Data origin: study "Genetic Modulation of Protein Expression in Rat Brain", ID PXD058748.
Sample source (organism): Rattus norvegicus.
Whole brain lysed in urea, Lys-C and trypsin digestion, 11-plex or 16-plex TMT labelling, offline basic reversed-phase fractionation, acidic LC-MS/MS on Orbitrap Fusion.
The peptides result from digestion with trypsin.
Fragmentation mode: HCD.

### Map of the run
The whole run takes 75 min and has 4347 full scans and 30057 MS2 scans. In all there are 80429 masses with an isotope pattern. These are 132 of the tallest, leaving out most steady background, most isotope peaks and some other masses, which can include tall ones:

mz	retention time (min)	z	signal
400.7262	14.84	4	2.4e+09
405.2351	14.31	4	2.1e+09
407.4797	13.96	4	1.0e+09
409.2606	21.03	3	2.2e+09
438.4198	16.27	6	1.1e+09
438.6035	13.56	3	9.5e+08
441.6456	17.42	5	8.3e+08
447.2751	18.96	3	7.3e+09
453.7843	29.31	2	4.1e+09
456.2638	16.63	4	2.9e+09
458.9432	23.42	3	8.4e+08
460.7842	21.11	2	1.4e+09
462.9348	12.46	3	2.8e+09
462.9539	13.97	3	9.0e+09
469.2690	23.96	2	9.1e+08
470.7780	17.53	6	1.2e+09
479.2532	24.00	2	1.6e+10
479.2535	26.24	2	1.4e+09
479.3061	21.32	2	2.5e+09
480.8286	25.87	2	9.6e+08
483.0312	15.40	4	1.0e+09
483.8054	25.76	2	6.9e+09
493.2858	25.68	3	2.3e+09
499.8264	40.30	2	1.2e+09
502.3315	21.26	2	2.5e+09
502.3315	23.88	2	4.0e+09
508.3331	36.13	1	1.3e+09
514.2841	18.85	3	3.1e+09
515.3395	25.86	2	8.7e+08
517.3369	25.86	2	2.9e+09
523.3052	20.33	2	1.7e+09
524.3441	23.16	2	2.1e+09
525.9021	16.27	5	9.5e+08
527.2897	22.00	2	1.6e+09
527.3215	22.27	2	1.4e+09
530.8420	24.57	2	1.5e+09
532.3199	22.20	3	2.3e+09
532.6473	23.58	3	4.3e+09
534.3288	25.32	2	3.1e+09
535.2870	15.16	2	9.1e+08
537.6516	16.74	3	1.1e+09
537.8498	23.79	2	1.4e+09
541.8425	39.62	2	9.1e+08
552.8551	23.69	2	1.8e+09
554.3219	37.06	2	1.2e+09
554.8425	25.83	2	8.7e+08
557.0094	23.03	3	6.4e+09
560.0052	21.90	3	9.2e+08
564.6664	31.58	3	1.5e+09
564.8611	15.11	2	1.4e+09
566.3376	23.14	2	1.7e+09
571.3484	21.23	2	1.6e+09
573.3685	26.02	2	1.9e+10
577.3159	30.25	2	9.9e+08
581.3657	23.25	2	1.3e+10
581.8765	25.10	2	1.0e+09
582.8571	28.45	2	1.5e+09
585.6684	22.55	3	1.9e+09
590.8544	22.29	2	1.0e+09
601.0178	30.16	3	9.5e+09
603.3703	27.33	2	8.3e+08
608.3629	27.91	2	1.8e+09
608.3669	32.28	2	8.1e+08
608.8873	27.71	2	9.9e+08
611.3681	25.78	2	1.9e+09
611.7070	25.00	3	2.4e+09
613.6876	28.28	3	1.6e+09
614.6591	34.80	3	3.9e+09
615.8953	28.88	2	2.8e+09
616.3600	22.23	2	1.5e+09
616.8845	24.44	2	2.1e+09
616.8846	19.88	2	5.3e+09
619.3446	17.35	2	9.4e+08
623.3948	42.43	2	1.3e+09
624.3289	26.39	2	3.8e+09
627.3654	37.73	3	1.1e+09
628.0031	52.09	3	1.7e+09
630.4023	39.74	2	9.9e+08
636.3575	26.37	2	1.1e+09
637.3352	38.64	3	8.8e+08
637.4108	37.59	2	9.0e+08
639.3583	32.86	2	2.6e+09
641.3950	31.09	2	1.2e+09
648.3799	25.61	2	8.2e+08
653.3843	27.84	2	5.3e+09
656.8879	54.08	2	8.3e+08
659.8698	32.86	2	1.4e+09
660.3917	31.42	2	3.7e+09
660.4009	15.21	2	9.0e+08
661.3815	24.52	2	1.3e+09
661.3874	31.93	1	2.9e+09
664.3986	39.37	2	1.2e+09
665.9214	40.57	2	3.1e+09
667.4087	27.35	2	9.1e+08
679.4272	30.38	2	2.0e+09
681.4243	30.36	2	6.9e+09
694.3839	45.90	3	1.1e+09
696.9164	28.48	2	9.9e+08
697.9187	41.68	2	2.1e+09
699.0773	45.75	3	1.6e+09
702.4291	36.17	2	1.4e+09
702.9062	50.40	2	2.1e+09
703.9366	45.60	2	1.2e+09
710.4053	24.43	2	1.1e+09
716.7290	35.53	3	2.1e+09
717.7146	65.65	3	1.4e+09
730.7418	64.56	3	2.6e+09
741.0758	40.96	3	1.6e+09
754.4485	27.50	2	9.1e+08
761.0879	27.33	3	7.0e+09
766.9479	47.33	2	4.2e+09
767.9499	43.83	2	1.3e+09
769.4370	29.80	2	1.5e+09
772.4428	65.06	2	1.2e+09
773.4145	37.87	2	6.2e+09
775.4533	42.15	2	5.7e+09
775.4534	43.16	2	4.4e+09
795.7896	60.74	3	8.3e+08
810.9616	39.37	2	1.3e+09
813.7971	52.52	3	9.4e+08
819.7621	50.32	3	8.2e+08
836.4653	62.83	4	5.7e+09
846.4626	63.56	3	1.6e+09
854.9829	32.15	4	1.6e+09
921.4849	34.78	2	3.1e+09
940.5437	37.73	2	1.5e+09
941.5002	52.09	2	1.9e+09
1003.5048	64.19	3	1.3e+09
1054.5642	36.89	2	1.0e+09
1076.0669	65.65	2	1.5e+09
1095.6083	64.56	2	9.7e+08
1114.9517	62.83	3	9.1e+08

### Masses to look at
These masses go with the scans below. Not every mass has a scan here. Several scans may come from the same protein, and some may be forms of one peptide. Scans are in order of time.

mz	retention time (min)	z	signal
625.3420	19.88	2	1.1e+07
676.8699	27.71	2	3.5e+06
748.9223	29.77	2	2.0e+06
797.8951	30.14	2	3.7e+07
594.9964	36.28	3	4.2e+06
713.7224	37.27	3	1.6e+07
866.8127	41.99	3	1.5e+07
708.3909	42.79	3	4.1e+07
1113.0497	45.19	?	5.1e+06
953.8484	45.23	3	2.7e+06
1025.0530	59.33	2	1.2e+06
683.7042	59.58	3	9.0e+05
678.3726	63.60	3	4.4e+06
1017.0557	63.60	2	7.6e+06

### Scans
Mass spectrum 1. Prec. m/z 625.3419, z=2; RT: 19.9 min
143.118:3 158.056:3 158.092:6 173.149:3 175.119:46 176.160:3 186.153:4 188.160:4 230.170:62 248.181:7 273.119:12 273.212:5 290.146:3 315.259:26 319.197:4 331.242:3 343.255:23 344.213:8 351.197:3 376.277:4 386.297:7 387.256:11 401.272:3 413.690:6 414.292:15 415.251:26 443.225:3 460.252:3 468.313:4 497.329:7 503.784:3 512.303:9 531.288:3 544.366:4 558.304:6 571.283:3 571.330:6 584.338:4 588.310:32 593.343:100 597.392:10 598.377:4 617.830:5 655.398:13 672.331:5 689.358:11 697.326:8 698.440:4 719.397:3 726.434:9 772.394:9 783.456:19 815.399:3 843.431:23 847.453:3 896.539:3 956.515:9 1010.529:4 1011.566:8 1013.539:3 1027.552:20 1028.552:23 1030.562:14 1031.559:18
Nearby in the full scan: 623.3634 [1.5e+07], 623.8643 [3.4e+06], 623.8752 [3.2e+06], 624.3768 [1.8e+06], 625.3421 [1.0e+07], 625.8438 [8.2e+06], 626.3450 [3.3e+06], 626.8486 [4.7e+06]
Proposed peptide: [TMT6plex]-LAM[Oxidation]TGAGIDR, secure, 99%
Assignments:
  593.34 precursor-CH4SO 2+
  230.17 intact tag
  175.12 y1
  588.31 y6
  315.26 a1
  843.43 y9-CH4SO
  343.26 b1
  783.46 b7-CH4SO
  414.29 b2
  655.40 b5-CH4SO
  273.12 y2-NH3
  689.36 y7
  726.43 b6-CH4SO
  772.39 y8-CH4SO
  1011.57 b9-CH4SO
  386.30 a2
  497.33 b3-CH4SO
  158.09 y1-NH3
  672.33 y7-NH3
  598.38 b4-CH4SO
  443.23 y4-NH3
  290.15 y2
  571.28 y6-NH3
  460.25 y4
  719.40 b5
  847.45 b7
  531.29 y5
  896.54 b8-CH4SO

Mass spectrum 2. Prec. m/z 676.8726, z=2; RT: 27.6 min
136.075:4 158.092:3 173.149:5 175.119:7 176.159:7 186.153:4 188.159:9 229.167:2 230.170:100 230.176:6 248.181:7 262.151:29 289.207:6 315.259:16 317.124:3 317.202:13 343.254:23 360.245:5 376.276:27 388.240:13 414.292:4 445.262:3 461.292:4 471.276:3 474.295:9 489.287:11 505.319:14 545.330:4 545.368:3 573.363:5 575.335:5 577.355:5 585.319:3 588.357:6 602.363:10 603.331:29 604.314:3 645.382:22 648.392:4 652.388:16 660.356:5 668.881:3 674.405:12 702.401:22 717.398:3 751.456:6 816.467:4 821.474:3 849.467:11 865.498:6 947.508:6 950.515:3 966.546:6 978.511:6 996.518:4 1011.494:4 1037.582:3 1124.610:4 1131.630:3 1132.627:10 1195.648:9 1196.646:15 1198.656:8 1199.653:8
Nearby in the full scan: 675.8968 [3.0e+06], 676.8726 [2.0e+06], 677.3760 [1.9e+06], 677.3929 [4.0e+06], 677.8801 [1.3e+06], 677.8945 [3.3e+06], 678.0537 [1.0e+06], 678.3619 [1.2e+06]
Proposed peptide: [TMT6plex]-LAYATINDSR, secure, 99%
Assignments:
  230.17 intact tag
  262.15 y2
  343.25 b1
  315.26 a1
  175.12 y1
  577.36 b3
  414.29 b2
  136.08 immonium Y
  648.39 b4
  158.09 y1-NH3

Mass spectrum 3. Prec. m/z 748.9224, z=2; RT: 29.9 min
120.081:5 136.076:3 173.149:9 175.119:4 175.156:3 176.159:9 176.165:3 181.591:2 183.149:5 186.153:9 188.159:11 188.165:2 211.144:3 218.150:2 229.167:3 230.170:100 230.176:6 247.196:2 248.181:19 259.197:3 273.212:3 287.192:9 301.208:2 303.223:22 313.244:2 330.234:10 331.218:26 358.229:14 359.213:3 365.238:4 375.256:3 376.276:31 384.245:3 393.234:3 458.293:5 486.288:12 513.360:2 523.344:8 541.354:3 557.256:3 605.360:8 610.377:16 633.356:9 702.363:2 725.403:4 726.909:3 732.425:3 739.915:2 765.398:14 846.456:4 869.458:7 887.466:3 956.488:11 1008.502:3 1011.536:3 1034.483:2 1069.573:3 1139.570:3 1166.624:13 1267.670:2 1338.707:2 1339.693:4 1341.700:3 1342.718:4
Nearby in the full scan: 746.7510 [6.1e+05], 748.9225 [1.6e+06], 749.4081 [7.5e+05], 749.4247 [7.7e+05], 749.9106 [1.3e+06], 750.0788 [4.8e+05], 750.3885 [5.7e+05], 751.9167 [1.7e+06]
Proposed peptide: [TMT6plex]-TPLSGSDSFK[TMT6plex], secure, 99%
Assignments:
  230.17 intact tag
  376.28 y1
  331.22 b1
  303.22 a1
  610.38 y3
  1166.62 y9
  956.49 y7
  523.34 y2
  869.46 y6
  120.08 immonium F
  725.40 y4
  887.47 b7
  1069.57 y8
  557.26 internal-PLSGSD
  541.35 b3
  513.36 a3
  739.92 precursor-H2O 2+

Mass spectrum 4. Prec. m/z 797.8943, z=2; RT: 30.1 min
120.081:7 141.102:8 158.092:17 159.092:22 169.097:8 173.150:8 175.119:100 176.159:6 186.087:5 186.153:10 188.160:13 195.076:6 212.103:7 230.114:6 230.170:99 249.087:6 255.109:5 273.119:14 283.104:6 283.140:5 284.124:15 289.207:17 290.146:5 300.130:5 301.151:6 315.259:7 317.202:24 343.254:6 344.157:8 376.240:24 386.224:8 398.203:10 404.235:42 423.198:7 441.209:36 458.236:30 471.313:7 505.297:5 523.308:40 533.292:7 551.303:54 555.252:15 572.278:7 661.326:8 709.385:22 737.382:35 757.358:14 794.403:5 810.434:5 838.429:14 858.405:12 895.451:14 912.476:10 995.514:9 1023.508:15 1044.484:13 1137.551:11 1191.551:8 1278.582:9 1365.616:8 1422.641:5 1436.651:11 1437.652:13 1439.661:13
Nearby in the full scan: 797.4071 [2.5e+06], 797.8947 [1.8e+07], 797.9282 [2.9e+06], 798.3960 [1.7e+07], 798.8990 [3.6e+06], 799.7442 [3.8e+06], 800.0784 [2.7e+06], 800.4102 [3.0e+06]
Proposed peptide: [TMT6plex]-SSFWTGQNPADR, secure, 99%
Assignments:
  175.12 y1
  230.17 intact tag
  551.30 b3
  404.24 b2
  523.31 a3
  441.21 y4-NH3
  737.38 b4
  458.24 y4
  317.20 b1
  376.24 a2
  709.39 a4
  159.09 immonium W
  158.09 y1-NH3
  289.21 a1
  1023.51 b7
  555.25 y5-NH3
  284.12 internal-PAD
  838.43 b5
  757.36 y7
  895.45 b6
  273.12 y2-NH3
  1044.48 y9
  858.41 y8
  1137.55 b8
  1278.58 y11
  995.51 a7
  169.10 internal-PA
  386.22 b2-H2O
  1191.55 y10
  141.10 internal-PA-CO
  344.16 y3-NH3
  212.10 internal-NP
  120.08 immonium F
  533.29 b3-H2O
  572.28 y5
  300.13 internal-GQN
  290.15 y2
  283.14 internal-NPA
  186.09 internal-GQ
  810.43 a5

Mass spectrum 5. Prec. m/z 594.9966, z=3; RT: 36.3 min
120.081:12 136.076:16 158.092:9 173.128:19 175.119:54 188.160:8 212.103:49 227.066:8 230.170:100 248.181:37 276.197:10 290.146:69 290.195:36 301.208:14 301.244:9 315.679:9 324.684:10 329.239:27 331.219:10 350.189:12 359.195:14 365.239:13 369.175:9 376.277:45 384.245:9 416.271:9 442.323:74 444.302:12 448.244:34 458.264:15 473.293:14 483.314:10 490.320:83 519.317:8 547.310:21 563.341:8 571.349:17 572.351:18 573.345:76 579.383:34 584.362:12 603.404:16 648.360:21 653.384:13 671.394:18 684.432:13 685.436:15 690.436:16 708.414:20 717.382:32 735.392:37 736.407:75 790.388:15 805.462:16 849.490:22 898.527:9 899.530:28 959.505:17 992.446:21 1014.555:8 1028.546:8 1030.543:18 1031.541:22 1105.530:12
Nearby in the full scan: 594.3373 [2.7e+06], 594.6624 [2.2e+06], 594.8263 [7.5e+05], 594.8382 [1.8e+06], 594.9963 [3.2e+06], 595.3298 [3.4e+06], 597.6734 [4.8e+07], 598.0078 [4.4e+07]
Proposed peptide: [TMT6plex]-VIHVLSDNELC[Carbamidomethyl]VR, probable, 95%
Assignments:
  230.17 intact tag
  442.32 b2
  175.12 y1
  290.20 b3 2+
  579.38 b3
  329.24 b1
  992.45 y8
  790.39 y6
  1105.53 y9
  301.24 a1
  158.09 y1-NH3
Probable co-eluting peptide: [TMT6plex]-AM[Oxidation]VTSLEDSLNK[TMT6plex], charge 3, m/z 594.66; its peaks: y1 376.28, b2 448.24, y2 490.32, b3 547.31, y3 603.40, b4 648.36, y4 690.44, b5 735.39, y5 805.46

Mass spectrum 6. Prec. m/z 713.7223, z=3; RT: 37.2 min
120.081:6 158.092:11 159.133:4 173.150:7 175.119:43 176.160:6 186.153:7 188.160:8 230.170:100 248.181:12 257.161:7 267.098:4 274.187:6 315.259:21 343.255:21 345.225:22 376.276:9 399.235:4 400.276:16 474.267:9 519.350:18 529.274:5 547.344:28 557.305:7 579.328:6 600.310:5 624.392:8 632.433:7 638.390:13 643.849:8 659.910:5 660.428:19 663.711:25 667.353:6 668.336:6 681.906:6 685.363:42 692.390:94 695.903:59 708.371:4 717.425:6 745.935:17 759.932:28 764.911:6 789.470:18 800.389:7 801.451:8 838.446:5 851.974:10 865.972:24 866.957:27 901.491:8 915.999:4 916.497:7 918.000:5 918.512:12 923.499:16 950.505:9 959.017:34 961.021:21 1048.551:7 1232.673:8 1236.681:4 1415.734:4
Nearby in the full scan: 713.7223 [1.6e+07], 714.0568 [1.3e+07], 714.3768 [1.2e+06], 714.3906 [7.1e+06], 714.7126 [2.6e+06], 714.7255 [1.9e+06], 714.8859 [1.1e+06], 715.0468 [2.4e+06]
Proposed peptide: [TMT6plex]-LGFLEEK[TMT6plex]DQM[Oxidation]EAVR, secure, 99%
Assignments:
  230.17 intact tag
  692.39 precursor-CH4SO 3+
  695.90 b8 2+
  175.12 y1
  685.36 y6-CH4SO
  547.34 b3
  759.93 b9 2+
  345.23 y3
  343.26 b1
  315.26 a1
  660.43 b4
  789.47 b5
  519.35 a3
  400.28 b2
  638.39 b7 2+
  918.51 b6
  158.09 y1-NH3
  474.27 y4
  800.39 y7-CH4SO
  632.43 a4
  557.31 y5-CH4SO
  257.16 y2-NH3
  120.08 immonium F
  274.19 y2
  1415.73 y10-CH4SO

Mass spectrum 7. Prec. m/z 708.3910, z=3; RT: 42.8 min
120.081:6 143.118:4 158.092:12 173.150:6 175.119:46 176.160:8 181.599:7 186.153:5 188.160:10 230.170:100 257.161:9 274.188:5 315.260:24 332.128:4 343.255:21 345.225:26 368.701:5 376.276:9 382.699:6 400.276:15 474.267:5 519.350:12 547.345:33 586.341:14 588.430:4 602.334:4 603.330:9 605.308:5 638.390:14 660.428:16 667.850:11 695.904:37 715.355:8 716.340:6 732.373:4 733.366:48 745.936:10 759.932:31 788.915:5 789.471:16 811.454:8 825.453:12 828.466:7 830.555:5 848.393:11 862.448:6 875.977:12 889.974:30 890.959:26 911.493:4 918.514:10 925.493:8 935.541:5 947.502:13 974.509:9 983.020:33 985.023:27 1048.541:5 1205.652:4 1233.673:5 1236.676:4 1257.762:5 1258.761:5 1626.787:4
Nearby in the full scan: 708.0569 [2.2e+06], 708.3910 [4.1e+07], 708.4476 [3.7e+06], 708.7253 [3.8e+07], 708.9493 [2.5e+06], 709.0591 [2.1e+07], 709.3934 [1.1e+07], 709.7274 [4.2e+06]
Relative to scan 6, the neutral mass is about 15.99 Da lighter. The peaks in common include that scan's b6, b7 2+, b8 2+, b9 2+, y1, y2, y3 and y4.
Proposed peptide: [TMT6plex]-LGFLEEK[TMT6plex]DQMEAVR, secure, 99%
Assignments:
  230.17 intact tag
  733.37 y6
  175.12 y1
  695.90 b8 2+
  547.35 b3
  759.93 b9 2+
  889.97 b11 2+
  345.23 y3
  890.96 y13 2+
  315.26 a1
  343.26 b1
  660.43 b4
  789.47 b5
  400.28 b2
  638.39 b7 2+
  825.45 b10 2+
  158.09 y1-NH3
  519.35 a3
  667.85 y9 2+
  848.39 y7
  918.51 b6
  603.33 y8 2+
  257.16 y2-NH3
  715.36 y6-H2O
  925.49 b12 2+
  862.45 y12 2+
  120.08 immonium F
  716.34 y6-NH3
  605.31 y5
  788.92 y11 2+
  1258.76 b7-H2O isotope
  474.27 y4
  274.19 y2
  1257.76 b7-H2O
  1205.65 y8
  732.37 y10 2+
  602.33 internal-EK[TMT6plex]D
  332.13 internal-MEA

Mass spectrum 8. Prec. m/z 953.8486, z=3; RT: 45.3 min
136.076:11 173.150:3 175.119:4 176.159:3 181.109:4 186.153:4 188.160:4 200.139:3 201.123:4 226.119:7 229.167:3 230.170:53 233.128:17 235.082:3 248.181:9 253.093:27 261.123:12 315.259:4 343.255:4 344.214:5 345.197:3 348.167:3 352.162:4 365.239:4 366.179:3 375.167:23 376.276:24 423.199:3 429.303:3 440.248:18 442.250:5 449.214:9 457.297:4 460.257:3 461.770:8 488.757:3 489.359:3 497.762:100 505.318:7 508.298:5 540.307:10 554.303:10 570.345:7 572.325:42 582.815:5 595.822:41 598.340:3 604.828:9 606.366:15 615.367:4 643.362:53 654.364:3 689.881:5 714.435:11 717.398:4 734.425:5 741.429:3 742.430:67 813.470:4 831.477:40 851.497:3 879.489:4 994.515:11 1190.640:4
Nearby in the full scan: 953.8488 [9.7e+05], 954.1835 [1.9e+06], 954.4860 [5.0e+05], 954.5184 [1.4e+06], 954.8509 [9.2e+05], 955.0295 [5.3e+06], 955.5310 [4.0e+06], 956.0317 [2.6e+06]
Proposed peptide: [TMT6plex]-NLDAVHDITVAYPYNIPQTEK[TMT6plex], secure, 99%
Assignments:
  497.76 b7 2+
  742.43 b5
  230.17 intact tag
  643.36 b4
  572.33 b3
  595.82 b9-H2O 2+
  831.48 y5
  253.09 internal-HD
  376.28 y1
  375.17 internal-PYN
  440.25 b6 2+
  233.13 internal-YP-CO
  606.37 y3
  261.12 internal-YP
  714.44 a5
  994.52 b7
  136.08 immonium Y
  554.30 b8 2+
  604.83 b9 2+
  505.32 y2
  226.12 internal-PQ
  734.43 y4
  344.21 b1
  689.88 b11 2+
  457.30 b2
  615.37 a4
  201.12 internal-TV
  717.40 y4-NH3
  879.49 b6
  1190.64 b9-H2O
  352.16 internal-VHD
  813.47 y5-H2O
  423.20 internal-DAVH
  429.30 a2
  654.36 b10 2+
  488.76 b7-H2O 2+
  851.50 a6
  366.18 internal-HDI

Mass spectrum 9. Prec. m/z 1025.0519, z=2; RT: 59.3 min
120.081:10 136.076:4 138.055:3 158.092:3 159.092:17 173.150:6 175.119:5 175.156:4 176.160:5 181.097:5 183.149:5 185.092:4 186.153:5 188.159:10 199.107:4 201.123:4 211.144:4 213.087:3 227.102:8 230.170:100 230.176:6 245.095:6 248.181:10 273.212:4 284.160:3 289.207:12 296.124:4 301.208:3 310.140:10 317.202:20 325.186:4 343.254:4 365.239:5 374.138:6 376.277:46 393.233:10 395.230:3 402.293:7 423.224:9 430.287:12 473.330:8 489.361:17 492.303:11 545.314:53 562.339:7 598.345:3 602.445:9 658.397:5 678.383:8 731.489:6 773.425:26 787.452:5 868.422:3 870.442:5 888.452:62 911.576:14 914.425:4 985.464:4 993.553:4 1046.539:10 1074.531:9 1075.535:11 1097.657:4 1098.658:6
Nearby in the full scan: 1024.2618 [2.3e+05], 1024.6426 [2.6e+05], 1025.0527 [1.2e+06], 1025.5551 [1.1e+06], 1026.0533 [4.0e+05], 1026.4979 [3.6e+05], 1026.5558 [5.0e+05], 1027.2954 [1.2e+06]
Proposed peptide: [TMT6plex]-SLDLDDWPM[Oxidation]ELIK[TMT6plex], secure, 99%
Assignments:
  230.17 intact tag
  888.45 b6
  545.31 b3
  376.28 y1
  773.43 b5
  317.20 b1
  489.36 y2
  159.09 immonium W
  911.58 y6-CH4SO
  430.29 b2
  289.21 a1
  1075.54 b7 isotope
  1046.54 a7
  1074.53 b7
  602.45 y3
  402.29 a2
  731.49 y4
  374.14 internal-PM[Oxidation]E
  245.10 internal-PM[Oxidation]
  870.44 b6-H2O
  658.40 b4
  1097.66 y7-CH4SO

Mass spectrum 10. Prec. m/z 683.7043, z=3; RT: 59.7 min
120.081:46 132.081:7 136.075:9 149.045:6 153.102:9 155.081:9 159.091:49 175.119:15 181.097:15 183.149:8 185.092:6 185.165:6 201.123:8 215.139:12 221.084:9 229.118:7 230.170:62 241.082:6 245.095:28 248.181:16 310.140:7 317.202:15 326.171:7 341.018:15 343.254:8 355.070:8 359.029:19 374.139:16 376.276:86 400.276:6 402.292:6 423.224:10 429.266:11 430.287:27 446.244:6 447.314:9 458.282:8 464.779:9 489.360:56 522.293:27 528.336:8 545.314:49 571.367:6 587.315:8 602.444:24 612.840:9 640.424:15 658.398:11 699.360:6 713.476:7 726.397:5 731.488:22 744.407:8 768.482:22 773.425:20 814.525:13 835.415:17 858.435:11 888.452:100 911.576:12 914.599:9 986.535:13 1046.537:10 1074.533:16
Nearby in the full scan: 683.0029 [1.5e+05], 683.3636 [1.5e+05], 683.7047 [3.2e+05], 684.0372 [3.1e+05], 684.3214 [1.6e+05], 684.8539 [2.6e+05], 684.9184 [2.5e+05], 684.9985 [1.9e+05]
The same neutral mass as scan 9, at another charge and at about the same time. Recurring here: scan 9's b4, b5, b6, b7, y1, y2, y3 and y4.
Proposed peptide: [TMT6plex]-SLDLDDWPM[Oxidation]ELIK[TMT6plex], secure, 99%
Assignments:
  888.45 b6
  376.28 y1
  230.17 intact tag
  489.36 y2
  545.31 b3
  159.09 immonium W
  245.10 internal-PM[Oxidation]
  430.29 b2
  602.44 y3
  731.49 y4
  773.43 b5
  1074.53 b7
  374.14 internal-PM[Oxidation]E
  317.20 b1
  814.53 y5-CH4SO
  911.58 y6-CH4SO
  858.44 y12-NH3 2+
  658.40 b4
  1046.54 a7
  201.12 internal-LD-CO
  229.12 internal-LD
  713.48 y4-H2O
  402.29 a2

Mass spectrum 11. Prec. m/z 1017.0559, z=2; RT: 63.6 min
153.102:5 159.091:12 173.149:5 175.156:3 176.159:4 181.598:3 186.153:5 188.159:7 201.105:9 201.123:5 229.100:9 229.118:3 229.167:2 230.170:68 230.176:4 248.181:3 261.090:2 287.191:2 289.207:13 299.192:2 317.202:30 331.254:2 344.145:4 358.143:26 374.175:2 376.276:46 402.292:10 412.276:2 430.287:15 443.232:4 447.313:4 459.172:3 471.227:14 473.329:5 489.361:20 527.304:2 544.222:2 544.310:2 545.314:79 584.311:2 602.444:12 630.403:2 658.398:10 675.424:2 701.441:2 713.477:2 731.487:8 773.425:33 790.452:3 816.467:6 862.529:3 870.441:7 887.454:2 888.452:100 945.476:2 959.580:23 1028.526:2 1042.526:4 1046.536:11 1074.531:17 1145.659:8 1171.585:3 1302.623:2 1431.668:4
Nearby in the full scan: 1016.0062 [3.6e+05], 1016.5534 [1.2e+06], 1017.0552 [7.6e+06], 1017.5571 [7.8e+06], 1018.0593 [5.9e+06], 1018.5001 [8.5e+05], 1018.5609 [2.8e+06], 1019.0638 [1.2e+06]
Relative to scan 9, the neutral mass is about 15.99 Da lighter. Shared peaks include scan 9's b4, b5, b6, b7, y1, y2, y3 and y4.
Proposed peptide: [TMT6plex]-SLDLDDWPMELIK[TMT6plex], secure, 99%
Assignments:
  888.45 b6
  545.31 b3
  230.17 intact tag
  376.28 y1
  773.43 b5
  317.20 b1
  358.14 internal-PME
  959.58 y6
  489.36 y2
  1074.53 b7
  430.29 b2
  471.23 internal-PMEL
  289.21 a1
  602.44 y3
  159.09 immonium W
  1046.54 a7
  402.29 a2
  658.40 b4
  201.11 internal-PM-CO
  229.10 internal-PM
  1145.66 y7
  731.49 y4
  870.44 b6-H2O
  201.12 internal-LD-CO
  344.15 internal-DLD
  1431.67 b10
  862.53 y5
  229.12 internal-LD
  1171.59 b8
  459.17 internal-DLDD
  713.48 y4-H2O
  374.18 internal-MEL
  412.28 b2-H2O
  630.40 a4
  1302.62 b9
  527.30 b3-H2O
  261.09 internal-ME
  584.31 internal-PMELI
  544.22 internal-WPME

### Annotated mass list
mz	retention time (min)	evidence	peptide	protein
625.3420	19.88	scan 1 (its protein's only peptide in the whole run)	[TMT6plex]-LAM[Oxidation]TGAGIDR	Cpt1a (or a close relative) (rests on one peptide)
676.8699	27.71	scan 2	[TMT6plex]-LAYATINDSR	Dpp6
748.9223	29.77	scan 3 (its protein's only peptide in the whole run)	[TMT6plex]-TPLSGSDSFK[TMT6plex]	Scaf11 (rests on one peptide)
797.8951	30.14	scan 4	[TMT6plex]-SSFWTGQNPADR	Abca8a
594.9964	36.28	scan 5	[TMT6plex]-VIHVLSDNELC[Carbamidomethyl]VR	Dnajc13
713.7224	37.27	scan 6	[TMT6plex]-LGFLEEK[TMT6plex]DQM[Oxidation]EAVR	Dpp6
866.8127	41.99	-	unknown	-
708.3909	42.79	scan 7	[TMT6plex]-LGFLEEK[TMT6plex]DQMEAVR	Dpp6
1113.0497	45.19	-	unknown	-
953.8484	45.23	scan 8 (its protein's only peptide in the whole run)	[TMT6plex]-NLDAVHDITVAYPYNIPQTEK[TMT6plex]	Lclat1 (rests on one peptide)
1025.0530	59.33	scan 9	[TMT6plex]-SLDLDDWPM[Oxidation]ELIK[TMT6plex]	Agap1
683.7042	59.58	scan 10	[TMT6plex]-SLDLDDWPM[Oxidation]ELIK[TMT6plex]	Agap1
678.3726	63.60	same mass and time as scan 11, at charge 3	[TMT6plex]-SLDLDDWPMELIK[TMT6plex]	Agap1
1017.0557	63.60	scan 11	[TMT6plex]-SLDLDDWPMELIK[TMT6plex]	Agap1

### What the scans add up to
- Scans 2, 6 and 7: 2 peptides of A-type potassium channel modulatory protein DPP6 (Dpp6, P46101). These scans cover residues 307-316 and 674-687 of its 859 residues.